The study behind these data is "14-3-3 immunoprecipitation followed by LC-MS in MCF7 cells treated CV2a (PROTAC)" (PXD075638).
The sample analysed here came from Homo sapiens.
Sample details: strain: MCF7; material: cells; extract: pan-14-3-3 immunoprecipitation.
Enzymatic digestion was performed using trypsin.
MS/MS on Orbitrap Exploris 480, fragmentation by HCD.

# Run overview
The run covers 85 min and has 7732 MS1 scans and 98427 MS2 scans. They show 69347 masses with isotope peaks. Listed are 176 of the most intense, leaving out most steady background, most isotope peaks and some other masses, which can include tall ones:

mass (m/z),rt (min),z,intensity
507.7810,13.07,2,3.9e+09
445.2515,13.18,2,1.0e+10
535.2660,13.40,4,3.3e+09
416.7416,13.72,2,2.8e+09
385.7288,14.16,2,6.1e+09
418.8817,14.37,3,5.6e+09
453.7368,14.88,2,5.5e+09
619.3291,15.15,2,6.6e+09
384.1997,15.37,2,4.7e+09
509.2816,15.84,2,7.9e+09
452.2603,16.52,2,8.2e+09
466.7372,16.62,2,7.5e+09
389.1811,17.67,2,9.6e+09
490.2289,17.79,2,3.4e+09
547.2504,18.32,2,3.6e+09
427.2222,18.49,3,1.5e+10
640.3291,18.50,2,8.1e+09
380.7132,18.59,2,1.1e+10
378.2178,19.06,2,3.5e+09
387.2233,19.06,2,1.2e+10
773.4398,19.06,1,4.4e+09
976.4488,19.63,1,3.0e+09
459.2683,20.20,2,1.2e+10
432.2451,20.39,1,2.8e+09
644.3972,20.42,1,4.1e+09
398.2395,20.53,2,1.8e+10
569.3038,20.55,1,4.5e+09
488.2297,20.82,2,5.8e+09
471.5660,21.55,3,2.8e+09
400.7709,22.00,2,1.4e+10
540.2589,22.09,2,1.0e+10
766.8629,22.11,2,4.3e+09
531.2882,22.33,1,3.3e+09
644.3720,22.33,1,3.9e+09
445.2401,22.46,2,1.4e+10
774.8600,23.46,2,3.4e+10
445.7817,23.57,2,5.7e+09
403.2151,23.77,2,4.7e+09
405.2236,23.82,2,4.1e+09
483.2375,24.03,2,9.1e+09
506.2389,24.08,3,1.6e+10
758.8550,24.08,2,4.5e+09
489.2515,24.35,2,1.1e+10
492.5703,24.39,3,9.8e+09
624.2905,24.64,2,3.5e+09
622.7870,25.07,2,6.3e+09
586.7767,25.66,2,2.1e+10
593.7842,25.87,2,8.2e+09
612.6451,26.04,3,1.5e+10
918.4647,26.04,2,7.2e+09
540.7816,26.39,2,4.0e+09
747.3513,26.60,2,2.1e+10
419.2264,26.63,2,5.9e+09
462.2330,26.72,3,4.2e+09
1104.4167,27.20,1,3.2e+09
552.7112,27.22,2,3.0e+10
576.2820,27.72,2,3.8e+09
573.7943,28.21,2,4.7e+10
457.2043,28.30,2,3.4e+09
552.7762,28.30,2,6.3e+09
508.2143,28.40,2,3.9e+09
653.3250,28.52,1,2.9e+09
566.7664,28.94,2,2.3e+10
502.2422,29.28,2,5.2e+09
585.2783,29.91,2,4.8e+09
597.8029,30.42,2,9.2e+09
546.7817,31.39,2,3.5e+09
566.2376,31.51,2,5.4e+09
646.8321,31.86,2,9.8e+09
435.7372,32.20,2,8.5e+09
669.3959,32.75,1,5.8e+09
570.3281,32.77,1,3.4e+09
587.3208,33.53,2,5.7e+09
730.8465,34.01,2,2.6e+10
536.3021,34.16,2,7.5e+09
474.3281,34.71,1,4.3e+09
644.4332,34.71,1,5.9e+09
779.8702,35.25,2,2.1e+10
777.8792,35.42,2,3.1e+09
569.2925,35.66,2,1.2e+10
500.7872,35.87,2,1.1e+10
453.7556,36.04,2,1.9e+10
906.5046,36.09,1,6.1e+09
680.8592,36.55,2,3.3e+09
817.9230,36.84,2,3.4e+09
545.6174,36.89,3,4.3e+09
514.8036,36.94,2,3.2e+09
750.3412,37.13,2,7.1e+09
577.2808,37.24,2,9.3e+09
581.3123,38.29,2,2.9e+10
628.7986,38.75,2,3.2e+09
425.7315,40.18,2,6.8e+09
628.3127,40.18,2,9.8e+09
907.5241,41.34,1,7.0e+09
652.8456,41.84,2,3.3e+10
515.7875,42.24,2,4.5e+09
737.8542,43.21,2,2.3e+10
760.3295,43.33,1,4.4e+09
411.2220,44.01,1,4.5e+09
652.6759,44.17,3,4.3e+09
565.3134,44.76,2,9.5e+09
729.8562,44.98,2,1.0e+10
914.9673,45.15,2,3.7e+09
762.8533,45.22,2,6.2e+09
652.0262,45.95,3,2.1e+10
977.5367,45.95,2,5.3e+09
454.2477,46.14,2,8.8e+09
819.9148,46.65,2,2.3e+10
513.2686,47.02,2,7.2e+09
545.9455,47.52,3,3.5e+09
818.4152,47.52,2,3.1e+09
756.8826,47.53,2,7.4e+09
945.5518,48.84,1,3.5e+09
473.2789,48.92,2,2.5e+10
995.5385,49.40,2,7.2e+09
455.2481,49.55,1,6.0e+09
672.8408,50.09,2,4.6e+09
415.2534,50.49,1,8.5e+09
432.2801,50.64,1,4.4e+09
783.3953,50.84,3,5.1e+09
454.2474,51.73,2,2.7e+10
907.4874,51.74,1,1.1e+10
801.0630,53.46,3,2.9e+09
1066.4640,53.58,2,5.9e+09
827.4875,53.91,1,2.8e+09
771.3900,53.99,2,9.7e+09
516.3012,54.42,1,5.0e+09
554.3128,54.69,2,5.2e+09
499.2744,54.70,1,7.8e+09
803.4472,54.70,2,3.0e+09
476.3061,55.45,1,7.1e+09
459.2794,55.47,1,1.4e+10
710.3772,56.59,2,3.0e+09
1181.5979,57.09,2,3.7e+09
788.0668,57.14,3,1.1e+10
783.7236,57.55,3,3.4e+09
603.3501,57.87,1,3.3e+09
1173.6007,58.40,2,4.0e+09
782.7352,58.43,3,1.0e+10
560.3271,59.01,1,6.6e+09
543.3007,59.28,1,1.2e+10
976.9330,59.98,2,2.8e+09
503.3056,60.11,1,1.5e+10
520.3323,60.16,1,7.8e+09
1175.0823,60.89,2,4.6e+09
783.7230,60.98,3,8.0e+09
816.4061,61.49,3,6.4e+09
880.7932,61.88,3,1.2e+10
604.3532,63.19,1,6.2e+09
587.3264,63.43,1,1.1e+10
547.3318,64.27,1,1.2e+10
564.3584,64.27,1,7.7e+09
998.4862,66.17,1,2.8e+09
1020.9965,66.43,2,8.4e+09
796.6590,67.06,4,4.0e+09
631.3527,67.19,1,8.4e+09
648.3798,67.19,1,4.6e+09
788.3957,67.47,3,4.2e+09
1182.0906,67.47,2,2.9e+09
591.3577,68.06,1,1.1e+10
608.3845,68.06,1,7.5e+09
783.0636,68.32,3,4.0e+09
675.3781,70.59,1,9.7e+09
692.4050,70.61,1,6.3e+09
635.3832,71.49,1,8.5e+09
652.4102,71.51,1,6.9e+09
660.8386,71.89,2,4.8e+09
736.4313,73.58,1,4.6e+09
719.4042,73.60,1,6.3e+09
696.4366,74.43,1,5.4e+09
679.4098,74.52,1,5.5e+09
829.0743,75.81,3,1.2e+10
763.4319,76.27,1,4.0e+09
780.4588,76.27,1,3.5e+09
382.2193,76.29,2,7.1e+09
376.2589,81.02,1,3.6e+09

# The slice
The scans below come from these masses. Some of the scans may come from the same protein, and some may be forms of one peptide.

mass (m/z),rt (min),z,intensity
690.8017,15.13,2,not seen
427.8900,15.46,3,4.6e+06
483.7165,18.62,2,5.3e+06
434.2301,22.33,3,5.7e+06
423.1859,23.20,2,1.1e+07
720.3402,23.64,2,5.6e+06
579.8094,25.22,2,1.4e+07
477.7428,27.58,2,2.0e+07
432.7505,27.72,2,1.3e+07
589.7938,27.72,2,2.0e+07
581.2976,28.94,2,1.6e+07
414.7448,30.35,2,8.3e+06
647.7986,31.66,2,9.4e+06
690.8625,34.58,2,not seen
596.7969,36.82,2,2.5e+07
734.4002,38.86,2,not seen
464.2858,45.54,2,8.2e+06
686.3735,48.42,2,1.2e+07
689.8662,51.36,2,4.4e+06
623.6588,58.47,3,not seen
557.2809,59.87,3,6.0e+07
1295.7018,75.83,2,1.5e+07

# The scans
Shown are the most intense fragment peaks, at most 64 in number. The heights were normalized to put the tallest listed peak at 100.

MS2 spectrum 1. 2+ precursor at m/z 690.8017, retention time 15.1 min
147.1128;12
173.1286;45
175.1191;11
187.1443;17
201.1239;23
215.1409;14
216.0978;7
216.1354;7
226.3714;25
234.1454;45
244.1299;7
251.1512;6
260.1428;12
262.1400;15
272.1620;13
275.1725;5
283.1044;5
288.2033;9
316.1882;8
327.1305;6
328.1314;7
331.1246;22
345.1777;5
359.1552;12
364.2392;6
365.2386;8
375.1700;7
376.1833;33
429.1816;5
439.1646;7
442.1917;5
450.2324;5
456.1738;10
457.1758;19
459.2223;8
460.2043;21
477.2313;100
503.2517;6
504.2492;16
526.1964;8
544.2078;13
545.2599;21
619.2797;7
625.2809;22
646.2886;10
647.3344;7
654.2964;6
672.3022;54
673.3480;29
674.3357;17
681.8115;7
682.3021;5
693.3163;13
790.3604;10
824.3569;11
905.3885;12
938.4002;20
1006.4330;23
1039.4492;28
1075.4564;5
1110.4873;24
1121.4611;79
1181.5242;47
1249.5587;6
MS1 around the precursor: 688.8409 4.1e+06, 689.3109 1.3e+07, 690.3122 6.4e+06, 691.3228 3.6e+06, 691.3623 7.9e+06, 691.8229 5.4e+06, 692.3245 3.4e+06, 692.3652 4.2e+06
Candidate peptides:
#1 MKDTDN[+0.9840]EEEIR: fairly confident, 90%
Source protein: Calmodulin-like protein 3 (CALML3, P27482)
Fragment matches: y1 = 175.12, b2 = 260.14, y2 = 288.20, b3 = 375.17, y10^2+ = 625.28, y6 = 790.36, y7 = 905.39, y8 = 1006.43, y9 = 1121.46, y10 = 1249.56

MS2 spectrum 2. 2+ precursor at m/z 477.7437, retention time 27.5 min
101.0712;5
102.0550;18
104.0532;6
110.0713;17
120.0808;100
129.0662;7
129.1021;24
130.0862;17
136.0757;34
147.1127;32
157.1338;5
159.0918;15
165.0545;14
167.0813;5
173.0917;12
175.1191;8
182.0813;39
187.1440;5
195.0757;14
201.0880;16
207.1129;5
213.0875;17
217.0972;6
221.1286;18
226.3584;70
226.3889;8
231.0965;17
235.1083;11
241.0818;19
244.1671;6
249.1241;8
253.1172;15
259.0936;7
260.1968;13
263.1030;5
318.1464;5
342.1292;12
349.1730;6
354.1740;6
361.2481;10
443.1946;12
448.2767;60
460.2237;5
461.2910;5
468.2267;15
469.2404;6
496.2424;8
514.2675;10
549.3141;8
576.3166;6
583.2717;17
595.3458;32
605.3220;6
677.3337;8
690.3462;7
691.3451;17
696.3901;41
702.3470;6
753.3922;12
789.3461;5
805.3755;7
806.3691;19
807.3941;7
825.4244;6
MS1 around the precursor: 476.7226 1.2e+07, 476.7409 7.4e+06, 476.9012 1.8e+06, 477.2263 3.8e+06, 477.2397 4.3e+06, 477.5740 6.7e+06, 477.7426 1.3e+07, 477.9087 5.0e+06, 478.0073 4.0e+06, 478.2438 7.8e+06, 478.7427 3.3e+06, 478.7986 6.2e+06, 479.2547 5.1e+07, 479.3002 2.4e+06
Candidate peptides:
#1 EETFSTLK: confident, 99%
Source protein: Ras-related protein Rab-22A (RAB22A, Q9UL26)
Fragment matches: a1 = 102.06, imm. F = 120.08, y1-18 = 129.10, y1-17 = 130.09, y1 = 147.11, a2 = 231.10, b2-18 = 241.08, b2 = 259.09, y2 = 260.20, b3-18 = 342.13, y3 = 361.25, y4 = 448.28, y5 = 595.35, y6 = 696.39, y7 = 825.42

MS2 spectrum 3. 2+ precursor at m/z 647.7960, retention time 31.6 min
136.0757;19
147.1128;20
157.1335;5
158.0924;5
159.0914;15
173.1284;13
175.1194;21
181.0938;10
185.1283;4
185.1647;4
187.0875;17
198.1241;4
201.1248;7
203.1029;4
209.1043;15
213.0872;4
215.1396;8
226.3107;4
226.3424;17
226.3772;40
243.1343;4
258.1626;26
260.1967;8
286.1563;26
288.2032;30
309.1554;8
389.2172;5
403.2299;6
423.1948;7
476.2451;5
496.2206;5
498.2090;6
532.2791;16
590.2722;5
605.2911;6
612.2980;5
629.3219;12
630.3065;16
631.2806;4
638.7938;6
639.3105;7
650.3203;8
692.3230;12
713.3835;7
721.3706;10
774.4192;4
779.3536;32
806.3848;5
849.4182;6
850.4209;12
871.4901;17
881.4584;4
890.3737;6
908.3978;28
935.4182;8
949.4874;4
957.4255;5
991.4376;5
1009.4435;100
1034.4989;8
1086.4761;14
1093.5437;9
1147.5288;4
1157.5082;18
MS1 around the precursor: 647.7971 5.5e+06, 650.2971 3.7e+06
Candidate peptides:
#1 VWTESSSDDLR: fairly confident, 90%
Source protein: Zinc finger transcription factor Trps1 (TRPS1, Q9UHF7)
Fragment matches: y1-17 = 158.09, imm. W = 159.09, y1 = 175.12, a2 = 258.16, b2 = 286.16, y2 = 288.20, y3 = 403.23, y9-18^2+ = 496.22, y5 = 605.29, precursor-18^2+ = 638.79, y6 = 692.32, y7 = 779.35, y8 = 908.40, y9-18 = 991.44, y9 = 1009.44

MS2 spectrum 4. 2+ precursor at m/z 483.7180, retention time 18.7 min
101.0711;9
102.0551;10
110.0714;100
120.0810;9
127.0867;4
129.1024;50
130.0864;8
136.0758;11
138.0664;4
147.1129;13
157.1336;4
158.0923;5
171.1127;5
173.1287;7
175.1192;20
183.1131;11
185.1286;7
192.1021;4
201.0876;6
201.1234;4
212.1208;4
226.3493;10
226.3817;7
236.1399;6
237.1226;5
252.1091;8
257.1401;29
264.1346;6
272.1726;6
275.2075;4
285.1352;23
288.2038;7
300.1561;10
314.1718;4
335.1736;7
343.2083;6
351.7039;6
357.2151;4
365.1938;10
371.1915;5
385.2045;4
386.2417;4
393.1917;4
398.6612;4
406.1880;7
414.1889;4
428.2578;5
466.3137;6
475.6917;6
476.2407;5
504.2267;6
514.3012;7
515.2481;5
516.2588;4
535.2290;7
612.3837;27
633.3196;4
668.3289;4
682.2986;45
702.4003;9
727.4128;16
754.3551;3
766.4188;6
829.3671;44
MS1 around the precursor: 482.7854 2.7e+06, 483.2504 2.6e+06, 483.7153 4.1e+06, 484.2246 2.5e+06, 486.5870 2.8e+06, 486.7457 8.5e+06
Candidate peptides:
#1 HFFEAC[+57.0215]R: confident, 99%
Source protein: Spermatogenesis-associated protein 13 (SPATA13, Q96N96) (or a close relative)
Fragment matches: imm. E = 102.06, imm. H = 110.07, imm. F = 120.08, y1-17 = 158.09, y1 = 175.12, internal EA = 201.09, a2 = 257.14, b2 = 285.14, y3 = 406.19, b3-18 = 414.19, y4 = 535.23, y5 = 682.30, y6 = 829.37

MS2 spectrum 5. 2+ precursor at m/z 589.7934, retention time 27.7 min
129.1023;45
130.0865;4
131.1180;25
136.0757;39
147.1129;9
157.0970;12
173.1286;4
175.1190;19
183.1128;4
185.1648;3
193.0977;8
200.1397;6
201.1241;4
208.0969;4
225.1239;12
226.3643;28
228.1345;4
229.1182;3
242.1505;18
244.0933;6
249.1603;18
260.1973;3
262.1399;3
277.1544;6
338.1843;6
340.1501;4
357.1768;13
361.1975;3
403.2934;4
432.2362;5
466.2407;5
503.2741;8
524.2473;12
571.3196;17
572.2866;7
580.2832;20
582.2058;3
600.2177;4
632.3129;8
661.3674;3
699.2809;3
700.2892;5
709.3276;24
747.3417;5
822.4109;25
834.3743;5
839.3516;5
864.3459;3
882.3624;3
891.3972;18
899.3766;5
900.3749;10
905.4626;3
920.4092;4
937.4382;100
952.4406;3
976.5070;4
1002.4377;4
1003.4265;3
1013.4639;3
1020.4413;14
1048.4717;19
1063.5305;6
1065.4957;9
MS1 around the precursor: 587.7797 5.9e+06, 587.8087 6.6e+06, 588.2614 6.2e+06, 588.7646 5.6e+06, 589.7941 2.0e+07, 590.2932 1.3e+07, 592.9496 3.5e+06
Candidate peptides:
#1 LQDLENQYR: confident, 99%
Source protein: Kinesin-like protein KIF1C (KIF1C, O43896)
Fragment matches: imm. Y = 136.08, y1 = 175.12, internal DL-28 = 201.12, b2-17 = 225.12, internal DL = 229.12, b2 = 242.15, internal QD = 244.09, y2 = 338.18, b3-17 = 340.15, b3 = 357.18, y3 = 466.24, y8-18^2+ = 524.25, y4 = 580.28, y5 = 709.33, y6 = 822.41, y7-17 = 920.41, y7 = 937.44, y8-17 = 1048.47, y8 = 1065.50

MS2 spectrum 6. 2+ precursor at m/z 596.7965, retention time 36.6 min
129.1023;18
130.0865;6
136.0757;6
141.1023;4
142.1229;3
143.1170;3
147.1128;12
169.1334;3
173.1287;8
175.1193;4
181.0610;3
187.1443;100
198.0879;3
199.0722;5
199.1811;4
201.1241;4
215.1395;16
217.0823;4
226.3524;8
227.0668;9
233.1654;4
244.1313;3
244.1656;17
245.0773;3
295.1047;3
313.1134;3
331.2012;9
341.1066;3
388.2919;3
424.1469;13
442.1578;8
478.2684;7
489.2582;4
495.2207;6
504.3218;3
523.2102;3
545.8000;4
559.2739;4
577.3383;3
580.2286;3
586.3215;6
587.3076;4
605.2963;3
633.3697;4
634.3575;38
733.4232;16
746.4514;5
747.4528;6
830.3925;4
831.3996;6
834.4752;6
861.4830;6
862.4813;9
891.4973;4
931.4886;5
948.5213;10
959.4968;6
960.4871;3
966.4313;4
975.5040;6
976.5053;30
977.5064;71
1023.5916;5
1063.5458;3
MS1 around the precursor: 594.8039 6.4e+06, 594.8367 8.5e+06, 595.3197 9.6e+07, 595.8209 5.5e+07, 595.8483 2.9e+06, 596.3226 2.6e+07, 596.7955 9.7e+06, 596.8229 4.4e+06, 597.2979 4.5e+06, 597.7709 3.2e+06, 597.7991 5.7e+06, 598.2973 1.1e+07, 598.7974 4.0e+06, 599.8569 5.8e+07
Candidate peptides:
#1 EDGGTVGVFSPK: confident, 99%
Source protein: Kinesin-like protein KIF1C (KIF1C, O43896)
Fragment matches: y1-18 = 129.10, y1-17 = 130.09, y1 = 147.11, a2 = 217.08, b2-18 = 227.07, y2 = 244.17, b2 = 245.08, y3 = 331.20, b4-18 = 341.11, b5-18 = 442.16, y4 = 478.27, y5 = 577.34, y6 = 634.36, y7 = 733.42, y8 = 834.48, y9 = 891.50, y10-17 = 931.49, y10 = 948.52, y11 = 1063.55

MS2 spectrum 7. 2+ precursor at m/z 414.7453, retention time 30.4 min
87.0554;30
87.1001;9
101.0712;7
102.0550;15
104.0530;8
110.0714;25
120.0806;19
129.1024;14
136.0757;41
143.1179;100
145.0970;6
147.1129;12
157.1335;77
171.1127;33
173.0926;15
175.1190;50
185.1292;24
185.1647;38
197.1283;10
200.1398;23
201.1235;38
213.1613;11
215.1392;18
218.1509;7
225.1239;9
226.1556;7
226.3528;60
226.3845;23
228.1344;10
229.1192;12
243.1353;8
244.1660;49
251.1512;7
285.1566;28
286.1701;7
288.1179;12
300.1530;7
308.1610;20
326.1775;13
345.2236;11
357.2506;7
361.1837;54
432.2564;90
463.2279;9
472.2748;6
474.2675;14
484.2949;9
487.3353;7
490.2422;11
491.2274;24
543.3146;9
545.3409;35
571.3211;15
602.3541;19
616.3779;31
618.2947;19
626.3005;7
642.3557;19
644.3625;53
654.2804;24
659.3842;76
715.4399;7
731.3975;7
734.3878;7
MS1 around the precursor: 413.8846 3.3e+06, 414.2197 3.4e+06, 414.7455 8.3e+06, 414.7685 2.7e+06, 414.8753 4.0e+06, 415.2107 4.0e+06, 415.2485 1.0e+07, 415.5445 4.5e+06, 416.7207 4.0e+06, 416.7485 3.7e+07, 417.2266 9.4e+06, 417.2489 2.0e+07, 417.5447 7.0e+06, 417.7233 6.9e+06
Candidate peptides:
#1 ALTADLPK: confident, 99%
Source protein: FERM, ARHGEF and pleckstrin domain-containing protein 2 (FARP2, O94887)
Fragment matches: y1-18 = 129.10, y1 = 147.11, a2 = 157.13, b2 = 185.13, y2-18 = 226.16, y2 = 244.17, y3 = 357.25, y4 = 472.27, y5 = 543.31, y6 = 644.36

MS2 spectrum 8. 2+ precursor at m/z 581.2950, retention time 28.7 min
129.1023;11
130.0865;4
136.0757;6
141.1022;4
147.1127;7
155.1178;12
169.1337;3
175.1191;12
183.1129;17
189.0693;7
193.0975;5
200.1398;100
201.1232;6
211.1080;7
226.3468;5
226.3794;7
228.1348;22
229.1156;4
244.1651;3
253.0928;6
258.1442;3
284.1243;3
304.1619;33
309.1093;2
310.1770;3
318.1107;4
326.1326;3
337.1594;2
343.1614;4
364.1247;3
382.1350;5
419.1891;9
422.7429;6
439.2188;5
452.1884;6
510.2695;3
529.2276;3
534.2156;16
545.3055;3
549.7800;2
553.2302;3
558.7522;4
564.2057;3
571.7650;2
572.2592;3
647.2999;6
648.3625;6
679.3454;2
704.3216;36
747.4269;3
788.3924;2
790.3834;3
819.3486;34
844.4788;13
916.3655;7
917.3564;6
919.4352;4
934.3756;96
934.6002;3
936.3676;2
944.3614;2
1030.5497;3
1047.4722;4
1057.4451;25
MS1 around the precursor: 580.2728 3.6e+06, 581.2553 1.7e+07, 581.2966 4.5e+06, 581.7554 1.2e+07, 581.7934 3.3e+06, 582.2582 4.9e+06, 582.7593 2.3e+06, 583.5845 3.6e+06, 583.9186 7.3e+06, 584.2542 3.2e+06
Candidate peptides:
#1 MGEPVSESVVK: fairly confident, 90%
Source protein: Zinc finger transcription factor Trps1 (TRPS1, Q9UHF7)
Fragment matches: y1-18 = 129.10, y1-17 = 130.09, y1 = 147.11, b2 = 189.07, b3 = 318.11, y8^2+ = 422.74, y6 = 648.36, y7 = 747.43, y8 = 844.48, y10 = 1030.55
Apparently also in the isolation window: NLDDGIDDER [z=2] - y1 = 175.12, b2 = 228.13, y2 = 304.16, b3 = 343.16, y3 = 419.19, y4 = 534.22, y5 = 647.30, y6 = 704.32, y7 = 819.35, y8 = 934.38

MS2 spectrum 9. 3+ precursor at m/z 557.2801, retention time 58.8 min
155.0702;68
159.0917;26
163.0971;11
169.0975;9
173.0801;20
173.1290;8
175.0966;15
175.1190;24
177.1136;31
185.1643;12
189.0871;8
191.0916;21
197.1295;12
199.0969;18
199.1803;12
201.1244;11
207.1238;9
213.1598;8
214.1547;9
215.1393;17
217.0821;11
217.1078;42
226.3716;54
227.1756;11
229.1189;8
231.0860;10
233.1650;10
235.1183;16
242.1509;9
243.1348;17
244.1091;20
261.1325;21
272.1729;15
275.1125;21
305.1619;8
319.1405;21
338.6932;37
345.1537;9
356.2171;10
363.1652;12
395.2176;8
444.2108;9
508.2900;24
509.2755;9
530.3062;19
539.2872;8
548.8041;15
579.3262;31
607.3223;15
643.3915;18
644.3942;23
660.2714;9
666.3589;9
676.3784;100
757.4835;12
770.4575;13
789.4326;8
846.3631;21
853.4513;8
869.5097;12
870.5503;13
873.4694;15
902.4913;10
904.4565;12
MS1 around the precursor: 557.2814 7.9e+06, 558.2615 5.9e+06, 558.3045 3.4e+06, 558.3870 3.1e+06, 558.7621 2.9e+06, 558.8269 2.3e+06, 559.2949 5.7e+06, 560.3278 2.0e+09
Candidate peptides:
#1 SEDKEAWFPASFVR picked at isotope +1: fairly confident, 90%
Source protein: Spermatogenesis-associated protein 13 (SPATA13, Q96N96)
Fragment matches: imm. W = 159.09, y1 = 175.12, a2 = 189.09, b2 = 217.08, y6^2+ = 338.69, internal DKEA = 444.21, y4 = 508.29, y5 = 579.33, y6 = 676.38, b7 = 846.36

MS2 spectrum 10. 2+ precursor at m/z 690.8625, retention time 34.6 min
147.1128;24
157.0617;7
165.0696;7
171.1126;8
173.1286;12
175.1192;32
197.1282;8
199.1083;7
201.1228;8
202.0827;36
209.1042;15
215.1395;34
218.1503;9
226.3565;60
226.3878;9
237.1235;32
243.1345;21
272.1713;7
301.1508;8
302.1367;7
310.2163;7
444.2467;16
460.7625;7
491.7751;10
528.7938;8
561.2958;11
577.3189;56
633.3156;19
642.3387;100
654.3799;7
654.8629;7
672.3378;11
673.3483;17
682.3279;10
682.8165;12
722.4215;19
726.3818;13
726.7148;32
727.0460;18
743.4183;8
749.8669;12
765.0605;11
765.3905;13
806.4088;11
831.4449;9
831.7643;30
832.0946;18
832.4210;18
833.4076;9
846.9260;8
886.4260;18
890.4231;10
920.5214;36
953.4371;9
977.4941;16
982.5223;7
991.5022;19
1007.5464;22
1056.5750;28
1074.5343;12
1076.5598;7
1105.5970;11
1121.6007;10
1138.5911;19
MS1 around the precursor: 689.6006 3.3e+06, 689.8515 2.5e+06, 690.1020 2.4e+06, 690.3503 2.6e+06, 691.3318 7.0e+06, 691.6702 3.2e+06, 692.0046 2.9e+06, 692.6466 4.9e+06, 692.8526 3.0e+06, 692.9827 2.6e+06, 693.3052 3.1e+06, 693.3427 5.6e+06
Candidate peptides:
#1 EIMSPTPVELHK: fairly confident, 90%
Source protein: Glutamate receptor-interacting protein 1 (GRIP1, Q9Y3R0)
Fragment matches: y1 = 147.11, a2 = 215.14, b2 = 243.13, y8^2+ = 460.76, y6 = 722.42, y8 = 920.52, y9 = 1007.55, y10 = 1138.59
Apparently also in the isolation window: SNVC[+57.0215]INGNHVYLEQPEAK [z=3] - b2 = 202.08, y2 = 218.15, b3 = 301.15, y4 = 444.25, y8 = 977.49, y9 = 1076.56

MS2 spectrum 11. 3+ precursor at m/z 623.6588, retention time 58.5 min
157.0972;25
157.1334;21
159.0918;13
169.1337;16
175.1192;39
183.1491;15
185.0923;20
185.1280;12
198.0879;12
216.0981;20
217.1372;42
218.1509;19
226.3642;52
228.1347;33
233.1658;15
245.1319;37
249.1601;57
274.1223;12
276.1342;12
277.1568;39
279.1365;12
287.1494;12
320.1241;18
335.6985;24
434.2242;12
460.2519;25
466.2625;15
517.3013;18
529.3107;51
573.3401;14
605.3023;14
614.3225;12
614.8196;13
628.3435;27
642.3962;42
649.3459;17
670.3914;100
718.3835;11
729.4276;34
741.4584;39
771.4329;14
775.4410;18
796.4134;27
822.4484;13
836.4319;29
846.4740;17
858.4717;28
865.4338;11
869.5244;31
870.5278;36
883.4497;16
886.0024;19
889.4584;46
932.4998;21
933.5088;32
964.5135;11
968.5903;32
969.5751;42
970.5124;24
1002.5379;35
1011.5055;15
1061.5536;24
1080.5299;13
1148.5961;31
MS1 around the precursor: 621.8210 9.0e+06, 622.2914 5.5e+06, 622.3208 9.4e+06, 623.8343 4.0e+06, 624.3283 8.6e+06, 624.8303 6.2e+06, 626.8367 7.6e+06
Candidate peptides:
#1 FRPFTFSQSTPIGLDR: confident, 99%
Source protein: Spermatogenesis-associated protein 13 (SPATA13, Q96N96)
Fragment matches: y1 = 175.12, b2-17 = 287.15, y6^2+ = 335.70, y4 = 460.25, y5 = 573.34, b5 = 649.35, y6 = 670.39, y7 = 771.43, b6 = 796.41, y8 = 858.47, b7-18 = 865.43, b7 = 883.45, b8 = 1011.51, b9-18 = 1080.53

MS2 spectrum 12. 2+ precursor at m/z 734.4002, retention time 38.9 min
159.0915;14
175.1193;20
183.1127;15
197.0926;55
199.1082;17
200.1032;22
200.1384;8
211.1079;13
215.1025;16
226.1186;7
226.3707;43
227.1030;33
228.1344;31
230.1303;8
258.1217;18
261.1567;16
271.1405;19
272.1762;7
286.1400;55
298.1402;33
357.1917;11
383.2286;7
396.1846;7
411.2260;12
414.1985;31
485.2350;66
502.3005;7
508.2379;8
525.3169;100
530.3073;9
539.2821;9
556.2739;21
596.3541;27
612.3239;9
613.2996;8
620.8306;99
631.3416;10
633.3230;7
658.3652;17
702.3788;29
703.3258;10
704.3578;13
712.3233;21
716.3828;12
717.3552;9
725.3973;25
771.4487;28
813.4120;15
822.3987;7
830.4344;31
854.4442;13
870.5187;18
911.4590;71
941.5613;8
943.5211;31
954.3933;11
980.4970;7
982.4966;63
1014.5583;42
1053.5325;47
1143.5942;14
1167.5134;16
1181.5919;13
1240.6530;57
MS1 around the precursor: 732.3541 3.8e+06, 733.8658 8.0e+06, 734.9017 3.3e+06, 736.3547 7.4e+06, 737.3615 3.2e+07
Candidate peptides:
#1 LNPEALQAEQLNK: fairly confident, 90%
Source protein: Zinc finger transcription factor Trps1 (TRPS1, Q9UHF7)
Fragment matches: a2 = 200.14, b2-17 = 211.11, b2 = 228.13, y2 = 261.16, internal PEA = 298.14, internal PEAL = 411.23, internal EQLN = 485.24, y4 = 502.30, b5-17 = 508.24, internal PEALQ = 539.28, y11^2+ = 620.83, y5 = 631.34, y6 = 702.38, y7-17 = 813.41, y7 = 830.43, y8 = 943.52, y9 = 1014.56, y10 = 1143.59, y11 = 1240.65

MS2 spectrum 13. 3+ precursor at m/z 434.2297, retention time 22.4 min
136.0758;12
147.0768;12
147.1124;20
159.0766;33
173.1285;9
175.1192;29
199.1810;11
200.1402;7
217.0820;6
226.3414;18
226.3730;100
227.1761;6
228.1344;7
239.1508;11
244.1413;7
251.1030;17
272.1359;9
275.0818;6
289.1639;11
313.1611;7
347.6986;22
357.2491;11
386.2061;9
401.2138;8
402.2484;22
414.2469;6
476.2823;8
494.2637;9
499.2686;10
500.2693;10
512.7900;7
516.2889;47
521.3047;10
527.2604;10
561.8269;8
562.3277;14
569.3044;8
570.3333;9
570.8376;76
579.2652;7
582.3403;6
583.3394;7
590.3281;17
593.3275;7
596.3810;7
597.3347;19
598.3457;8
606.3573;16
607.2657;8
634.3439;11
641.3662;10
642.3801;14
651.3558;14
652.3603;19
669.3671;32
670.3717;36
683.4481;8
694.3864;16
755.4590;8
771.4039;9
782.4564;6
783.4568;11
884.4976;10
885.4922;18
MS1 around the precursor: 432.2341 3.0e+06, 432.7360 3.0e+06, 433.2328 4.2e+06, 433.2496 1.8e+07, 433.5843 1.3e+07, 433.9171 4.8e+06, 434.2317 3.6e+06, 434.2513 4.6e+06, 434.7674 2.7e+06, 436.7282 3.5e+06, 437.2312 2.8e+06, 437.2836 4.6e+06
Candidate peptides:
#1 SSELIHSGELTK: fairly confident, 90%
Source protein: Spermatogenesis-associated protein 13 (SPATA13, Q96N96)
Fragment matches: a2 = 147.08, y1 = 147.11, y7^2+ = 386.21, b10^2+ = 527.26, y6 = 634.34, y7 = 771.40, y8 = 884.50
Apparently also in the isolation window: SAVRPASLNLNR [z=3] - b2 = 159.08, y1 = 175.12, y2 = 289.16, y3 = 402.25, b4 = 414.25, y4 = 516.29, b6 = 582.34, b7 = 669.37, b8 = 782.46

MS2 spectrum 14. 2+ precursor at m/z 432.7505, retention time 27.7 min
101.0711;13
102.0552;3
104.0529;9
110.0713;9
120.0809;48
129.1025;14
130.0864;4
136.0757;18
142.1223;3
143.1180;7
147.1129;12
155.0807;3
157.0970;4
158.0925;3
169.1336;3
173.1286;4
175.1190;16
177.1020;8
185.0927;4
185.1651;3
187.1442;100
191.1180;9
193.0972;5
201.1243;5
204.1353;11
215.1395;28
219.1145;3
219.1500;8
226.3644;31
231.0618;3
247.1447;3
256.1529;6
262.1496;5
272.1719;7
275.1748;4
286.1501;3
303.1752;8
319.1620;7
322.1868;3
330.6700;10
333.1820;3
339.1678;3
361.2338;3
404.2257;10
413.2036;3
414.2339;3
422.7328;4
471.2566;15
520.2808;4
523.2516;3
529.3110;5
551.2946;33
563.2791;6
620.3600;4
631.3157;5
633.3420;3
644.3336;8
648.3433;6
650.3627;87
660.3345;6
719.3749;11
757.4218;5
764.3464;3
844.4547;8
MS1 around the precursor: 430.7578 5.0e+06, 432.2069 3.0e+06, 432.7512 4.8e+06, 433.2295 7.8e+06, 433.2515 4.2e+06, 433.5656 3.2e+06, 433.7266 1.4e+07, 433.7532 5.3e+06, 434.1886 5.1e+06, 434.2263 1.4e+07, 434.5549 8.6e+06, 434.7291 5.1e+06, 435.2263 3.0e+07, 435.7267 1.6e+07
Candidate peptides:
#1 TIVFTQR: confident, 99%
Source protein: Kinesin-like protein KIF1C (KIF1C, O43896)
Fragment matches: imm. Q = 101.07, imm. F = 120.08, y1-17 = 158.09, y1 = 175.12, a2 = 187.14, b2 = 215.14, internal VF-28 = 219.15, internal VF = 247.14, y2-17 = 286.15, y2 = 303.18, y3 = 404.23, y4 = 551.29, y5-17 = 633.34, y5 = 650.36

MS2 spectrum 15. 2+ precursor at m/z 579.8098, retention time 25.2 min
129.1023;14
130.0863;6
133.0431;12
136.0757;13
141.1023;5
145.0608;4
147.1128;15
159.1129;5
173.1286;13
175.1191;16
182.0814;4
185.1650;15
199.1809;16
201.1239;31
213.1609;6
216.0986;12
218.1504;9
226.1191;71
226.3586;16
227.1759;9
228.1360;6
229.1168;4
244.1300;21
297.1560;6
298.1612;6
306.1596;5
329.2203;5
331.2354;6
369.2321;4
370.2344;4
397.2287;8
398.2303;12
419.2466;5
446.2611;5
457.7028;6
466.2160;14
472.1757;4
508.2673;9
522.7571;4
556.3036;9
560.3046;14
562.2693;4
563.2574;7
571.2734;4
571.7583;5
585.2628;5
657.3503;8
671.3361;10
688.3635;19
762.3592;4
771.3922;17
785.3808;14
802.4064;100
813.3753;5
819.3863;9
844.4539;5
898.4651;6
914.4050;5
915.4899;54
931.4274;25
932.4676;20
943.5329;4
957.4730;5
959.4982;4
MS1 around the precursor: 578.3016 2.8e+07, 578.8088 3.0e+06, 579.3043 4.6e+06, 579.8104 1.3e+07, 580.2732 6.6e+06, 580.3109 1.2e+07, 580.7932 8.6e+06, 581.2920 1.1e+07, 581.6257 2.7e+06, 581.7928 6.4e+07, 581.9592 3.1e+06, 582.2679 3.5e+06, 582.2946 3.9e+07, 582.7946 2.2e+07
Candidate peptides:
#1 GSVINQNDLAK: confident, 99%
Source protein: Zinc finger transcription factor Trps1 (TRPS1, Q9UHF7)
Fragment matches: y1-18 = 129.10, y1-17 = 130.09, b2 = 145.06, y1 = 147.11, internal VI-28 = 185.17, y2-17 = 201.12, internal VI = 213.16, y2 = 218.15, b3-18 = 226.12, internal IN = 228.14, b3 = 244.13, y3 = 331.24, y4 = 446.26, internal NQND = 472.18, y5 = 560.30, y6-17 = 671.34, y6 = 688.36, y7-17 = 785.38, y7 = 802.41, y8-17 = 898.47, y8 = 915.49
Apparently also in the isolation window: DLC[+57.0215]NTHLMR [z=2] - y1 = 175.12, b2 = 229.12, y2 = 306.16, y3 = 419.25, y4 = 556.30, y5 = 657.35, y6 = 771.39, y7 = 931.43

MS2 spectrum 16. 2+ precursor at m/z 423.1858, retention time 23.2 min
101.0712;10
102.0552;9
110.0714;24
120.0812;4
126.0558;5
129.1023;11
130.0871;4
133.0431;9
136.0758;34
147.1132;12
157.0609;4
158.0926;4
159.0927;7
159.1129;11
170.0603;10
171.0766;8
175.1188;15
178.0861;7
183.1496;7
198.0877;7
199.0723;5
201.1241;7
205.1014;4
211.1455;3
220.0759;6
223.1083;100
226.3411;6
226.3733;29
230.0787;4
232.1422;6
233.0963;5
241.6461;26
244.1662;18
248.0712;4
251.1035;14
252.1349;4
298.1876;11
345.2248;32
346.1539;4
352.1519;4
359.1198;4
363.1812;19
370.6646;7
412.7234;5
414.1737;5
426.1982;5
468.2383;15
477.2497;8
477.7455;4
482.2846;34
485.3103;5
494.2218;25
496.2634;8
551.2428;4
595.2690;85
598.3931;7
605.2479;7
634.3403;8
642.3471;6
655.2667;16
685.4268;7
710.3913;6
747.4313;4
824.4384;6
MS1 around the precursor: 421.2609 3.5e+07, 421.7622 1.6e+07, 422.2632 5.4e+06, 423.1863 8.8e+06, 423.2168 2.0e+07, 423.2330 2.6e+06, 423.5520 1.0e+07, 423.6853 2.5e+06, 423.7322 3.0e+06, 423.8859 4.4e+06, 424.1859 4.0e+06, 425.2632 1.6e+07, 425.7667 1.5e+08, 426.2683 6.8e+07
Candidate peptides:
#1 SYTMMGR: confident, 99%
Source protein: Kinesin-like protein KIF1C (KIF1C, O43896)
Fragment matches: imm. Y = 136.08, y1-17 = 158.09, y1 = 175.12, internal TM-28 = 205.10, a2 = 223.11, y2 = 232.14, internal TM = 233.10, b2 = 251.10, y3-17 = 346.15, b3 = 352.15, y3 = 363.18, y6-18^2+ = 370.66, y4 = 494.22, y5 = 595.27

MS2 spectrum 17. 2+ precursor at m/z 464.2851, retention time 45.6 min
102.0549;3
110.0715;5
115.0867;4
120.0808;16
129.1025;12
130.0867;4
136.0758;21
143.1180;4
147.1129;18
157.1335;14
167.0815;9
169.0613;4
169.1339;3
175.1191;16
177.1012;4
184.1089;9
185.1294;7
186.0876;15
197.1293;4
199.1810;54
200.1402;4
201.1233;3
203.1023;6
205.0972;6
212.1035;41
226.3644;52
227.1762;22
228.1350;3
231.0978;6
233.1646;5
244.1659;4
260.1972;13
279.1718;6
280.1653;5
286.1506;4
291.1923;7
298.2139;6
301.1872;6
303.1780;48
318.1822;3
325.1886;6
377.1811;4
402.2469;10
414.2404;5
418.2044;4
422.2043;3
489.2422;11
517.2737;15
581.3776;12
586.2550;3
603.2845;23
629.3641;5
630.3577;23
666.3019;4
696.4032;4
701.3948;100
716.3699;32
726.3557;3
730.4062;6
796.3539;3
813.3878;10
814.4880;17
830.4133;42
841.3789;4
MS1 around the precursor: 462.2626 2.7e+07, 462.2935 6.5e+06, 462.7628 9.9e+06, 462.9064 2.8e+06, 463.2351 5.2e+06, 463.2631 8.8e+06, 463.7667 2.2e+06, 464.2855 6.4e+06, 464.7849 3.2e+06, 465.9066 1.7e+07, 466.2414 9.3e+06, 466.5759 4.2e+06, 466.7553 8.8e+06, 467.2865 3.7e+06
Candidate peptides:
#1 LLAIDNIR: confident, 99%
Source protein: Glutamate receptor-interacting protein 1 (GRIP1, Q9Y3R0) (or a close relative)
Fragment matches: y1 = 175.12, a2 = 199.18, b2 = 227.18, b3 = 298.21, y3 = 402.25, y4 = 517.27, y5 = 630.36, y6 = 701.39

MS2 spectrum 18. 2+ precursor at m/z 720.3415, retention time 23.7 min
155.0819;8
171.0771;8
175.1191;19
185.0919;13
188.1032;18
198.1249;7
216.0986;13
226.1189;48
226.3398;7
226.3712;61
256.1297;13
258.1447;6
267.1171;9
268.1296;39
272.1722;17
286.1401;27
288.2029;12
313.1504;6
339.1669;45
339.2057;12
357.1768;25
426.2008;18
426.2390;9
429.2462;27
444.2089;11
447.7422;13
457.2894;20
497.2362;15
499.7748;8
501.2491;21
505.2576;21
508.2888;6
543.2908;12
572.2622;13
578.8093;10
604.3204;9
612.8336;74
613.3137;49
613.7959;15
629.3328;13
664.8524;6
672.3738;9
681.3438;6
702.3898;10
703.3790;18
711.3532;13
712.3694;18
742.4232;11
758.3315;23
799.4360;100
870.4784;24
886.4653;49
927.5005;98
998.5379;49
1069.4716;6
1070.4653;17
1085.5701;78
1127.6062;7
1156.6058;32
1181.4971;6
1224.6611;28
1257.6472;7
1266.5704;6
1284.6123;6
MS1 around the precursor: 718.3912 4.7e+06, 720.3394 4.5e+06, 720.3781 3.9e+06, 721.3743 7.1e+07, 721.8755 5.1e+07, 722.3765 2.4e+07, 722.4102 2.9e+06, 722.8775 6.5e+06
Candidate peptides:
#1 VDTDDRTEGYLR: tentative, 60%
#2 something else: tentative, 40%
Source protein: Zinc transporter ZIP6 (SLC39A6, Q13433), if the peptide is right
Fragment matches: y1 = 175.12, y2 = 288.20, y7^2+ = 447.74, y8^2+ = 505.26, y4 = 508.29

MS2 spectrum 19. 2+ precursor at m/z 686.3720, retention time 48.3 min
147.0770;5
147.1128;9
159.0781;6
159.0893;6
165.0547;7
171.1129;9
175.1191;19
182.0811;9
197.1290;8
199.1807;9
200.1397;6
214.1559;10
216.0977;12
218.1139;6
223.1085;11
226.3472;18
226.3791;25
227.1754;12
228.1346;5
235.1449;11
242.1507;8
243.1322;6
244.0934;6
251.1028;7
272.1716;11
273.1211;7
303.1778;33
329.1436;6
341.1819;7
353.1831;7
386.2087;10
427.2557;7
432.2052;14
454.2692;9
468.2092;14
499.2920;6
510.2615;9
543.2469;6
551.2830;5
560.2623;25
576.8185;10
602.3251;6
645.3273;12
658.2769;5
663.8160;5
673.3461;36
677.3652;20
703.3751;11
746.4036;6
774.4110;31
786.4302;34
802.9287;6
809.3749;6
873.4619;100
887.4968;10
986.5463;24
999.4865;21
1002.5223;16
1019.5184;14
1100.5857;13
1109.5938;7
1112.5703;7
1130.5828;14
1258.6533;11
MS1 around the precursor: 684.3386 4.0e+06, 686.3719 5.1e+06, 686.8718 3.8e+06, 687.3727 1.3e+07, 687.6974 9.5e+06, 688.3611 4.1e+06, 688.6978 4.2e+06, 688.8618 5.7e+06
Candidate peptides:
#1 IGTNLSLIQC[+57.0215]PR: confident, 99%
Source protein: Mitochondrial fission regulator 1 (MTFR1, Q15390)
Fragment matches: b2 = 171.11, y1 = 175.12, y2 = 272.17, internal GTN = 273.12, y3 = 432.21, b5 = 499.29, y4 = 560.26, y5 = 673.35, precursor-18^2+ = 677.37, y6 = 786.43, y7 = 873.46, y8 = 986.55, b10 = 1100.59, y11 = 1258.65

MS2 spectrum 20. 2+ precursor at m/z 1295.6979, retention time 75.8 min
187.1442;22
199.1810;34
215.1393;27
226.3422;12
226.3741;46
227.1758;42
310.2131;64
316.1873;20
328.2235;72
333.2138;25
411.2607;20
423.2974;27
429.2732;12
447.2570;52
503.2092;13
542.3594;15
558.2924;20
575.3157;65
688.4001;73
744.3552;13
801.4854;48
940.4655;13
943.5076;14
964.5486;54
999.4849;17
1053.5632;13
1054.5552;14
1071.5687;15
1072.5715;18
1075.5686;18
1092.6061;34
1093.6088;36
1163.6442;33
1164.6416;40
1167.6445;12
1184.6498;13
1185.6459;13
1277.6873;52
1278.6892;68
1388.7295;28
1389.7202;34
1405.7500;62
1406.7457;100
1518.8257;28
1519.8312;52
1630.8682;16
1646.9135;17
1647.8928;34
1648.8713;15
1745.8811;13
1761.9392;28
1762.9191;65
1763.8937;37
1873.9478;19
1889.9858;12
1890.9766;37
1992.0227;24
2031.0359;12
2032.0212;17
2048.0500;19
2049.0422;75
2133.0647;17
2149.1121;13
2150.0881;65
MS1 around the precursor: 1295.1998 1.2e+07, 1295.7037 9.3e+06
Candidate peptides: unassigned
Part of the spectrum fits: IITITGTQDQIQNAQYLLQNSVK [z=2] - b2 = 227.18, b3 = 328.22, y3 = 333.21, y4 = 447.26, y5 = 575.32, y6 = 688.40, y7 = 801.49, b9 = 943.51, y8 = 964.55, b10 = 1071.57, y9 = 1092.61, y10 = 1163.64, b11 = 1184.65, y11 = 1277.69, y12 = 1405.75, y13 = 1518.83, y18 = 2048.05

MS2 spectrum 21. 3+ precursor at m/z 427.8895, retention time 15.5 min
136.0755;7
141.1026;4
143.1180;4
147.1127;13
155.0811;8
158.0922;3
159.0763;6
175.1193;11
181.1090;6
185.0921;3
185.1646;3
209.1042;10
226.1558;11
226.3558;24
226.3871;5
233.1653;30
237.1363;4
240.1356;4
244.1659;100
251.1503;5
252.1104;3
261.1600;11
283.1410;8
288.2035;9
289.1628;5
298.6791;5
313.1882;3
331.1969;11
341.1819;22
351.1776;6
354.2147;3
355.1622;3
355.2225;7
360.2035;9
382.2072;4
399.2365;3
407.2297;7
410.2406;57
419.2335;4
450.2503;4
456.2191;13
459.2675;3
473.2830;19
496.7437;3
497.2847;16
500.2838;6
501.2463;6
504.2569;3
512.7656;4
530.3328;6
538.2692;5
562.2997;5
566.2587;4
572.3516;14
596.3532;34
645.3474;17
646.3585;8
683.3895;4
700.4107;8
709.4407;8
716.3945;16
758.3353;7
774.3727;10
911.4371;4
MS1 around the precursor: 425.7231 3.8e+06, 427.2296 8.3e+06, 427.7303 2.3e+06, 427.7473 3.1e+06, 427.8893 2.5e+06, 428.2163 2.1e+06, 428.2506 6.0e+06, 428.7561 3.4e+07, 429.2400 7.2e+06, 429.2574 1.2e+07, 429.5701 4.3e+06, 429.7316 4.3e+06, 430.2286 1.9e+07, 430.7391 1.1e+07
Candidate peptides:
#1 SAVLHEGEGNIR: fairly confident, 90%
Source protein: Vacuolar protein sorting-associated protein 41 homolog (VPS41, P49754)
Fragment matches: y1-17 = 158.09, b2 = 159.08, y1 = 175.12, b3-18 = 240.14, y2 = 288.20, y8^2+ = 456.22, y4 = 459.27, y9-17^2+ = 504.26, y9^2+ = 512.77, y10^2+ = 562.30, y7 = 774.37, y8 = 911.44

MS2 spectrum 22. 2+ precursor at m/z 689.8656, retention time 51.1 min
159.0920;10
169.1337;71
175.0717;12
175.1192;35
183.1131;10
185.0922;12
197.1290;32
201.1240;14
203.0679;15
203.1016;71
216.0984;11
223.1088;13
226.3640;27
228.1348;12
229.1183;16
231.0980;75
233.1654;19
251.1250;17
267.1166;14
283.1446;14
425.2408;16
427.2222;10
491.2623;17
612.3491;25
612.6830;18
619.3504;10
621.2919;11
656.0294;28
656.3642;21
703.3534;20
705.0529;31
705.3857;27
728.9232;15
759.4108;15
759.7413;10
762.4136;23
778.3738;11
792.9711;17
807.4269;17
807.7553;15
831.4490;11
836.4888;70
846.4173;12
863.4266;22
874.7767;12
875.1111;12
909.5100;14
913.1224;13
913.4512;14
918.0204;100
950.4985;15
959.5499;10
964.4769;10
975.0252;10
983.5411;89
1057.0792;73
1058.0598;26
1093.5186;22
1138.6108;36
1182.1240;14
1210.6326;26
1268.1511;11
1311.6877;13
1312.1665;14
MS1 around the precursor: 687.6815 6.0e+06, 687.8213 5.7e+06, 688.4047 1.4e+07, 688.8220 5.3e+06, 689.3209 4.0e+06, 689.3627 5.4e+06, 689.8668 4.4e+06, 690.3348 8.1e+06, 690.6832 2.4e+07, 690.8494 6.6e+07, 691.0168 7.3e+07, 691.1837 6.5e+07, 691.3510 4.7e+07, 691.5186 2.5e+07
Candidate peptides: no confident match

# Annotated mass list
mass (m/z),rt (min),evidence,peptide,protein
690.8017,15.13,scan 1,MKDTDN[+0.9840]EEEIR,CALML3
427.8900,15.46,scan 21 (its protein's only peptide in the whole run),SAVLHEGEGNIR,VPS41 (rests on one peptide)
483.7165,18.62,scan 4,HFFEAC[+57.0215]R,SPATA13 (or a close relative)
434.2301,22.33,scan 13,SSELIHSGELTK,SPATA13
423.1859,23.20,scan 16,SYTMMGR,KIF1C
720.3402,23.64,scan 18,VDTDDRTEGYLR (uncertain),"SLC39A6, if the peptide is right"
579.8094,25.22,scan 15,GSVINQNDLAK,TRPS1
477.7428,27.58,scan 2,EETFSTLK,RAB22A
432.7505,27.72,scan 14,TIVFTQR,KIF1C
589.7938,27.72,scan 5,LQDLENQYR,KIF1C
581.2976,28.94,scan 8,MGEPVSESVVK,TRPS1
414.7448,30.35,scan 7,ALTADLPK,FARP2
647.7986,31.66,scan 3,VWTESSSDDLR,TRPS1
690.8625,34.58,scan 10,EIMSPTPVELHK,GRIP1
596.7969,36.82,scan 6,EDGGTVGVFSPK,KIF1C
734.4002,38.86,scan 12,LNPEALQAEQLNK,TRPS1
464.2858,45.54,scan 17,LLAIDNIR,GRIP1 (or a close relative)
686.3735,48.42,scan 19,IGTNLSLIQC[+57.0215]PR,MTFR1
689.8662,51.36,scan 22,not assigned,-
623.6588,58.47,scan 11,FRPFTFSQSTPIGLDR,SPATA13
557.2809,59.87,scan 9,SEDKEAWFPASFVR picked at isotope +1,SPATA13
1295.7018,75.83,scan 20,not assigned,-

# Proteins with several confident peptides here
- Scans 3, 8, 12 and 15: 4 peptides of Zinc finger transcription factor Trps1 (TRPS1, Q9UHF7). These scans cover residues 478-488, 756-766, 780-790 and 953-965 of its 1281 residues.
- Scans 4, 9, 11 and 13: 4 peptides of Spermatogenesis-associated protein 13 (SPATA13, Q96N96). These scans cover residues 70-85, 189-202, 356-362 and 453-464 of its 652 residues. 1 of the peptides could also come from a close relative.
- Scans 5, 6, 14 and 16: 4 peptides of Kinesin-like protein KIF1C (KIF1C, O43896). These scans cover residues 104-110, 222-228, 485-496 and 647-655 of its 1103 residues.
- Scans 10 and 17: 2 peptides of Glutamate receptor-interacting protein 1 (GRIP1, Q9Y3R0). These scans cover residues 623-630 and 993-1004 of its 1128 residues. 1 of the peptides could also come from a close relative.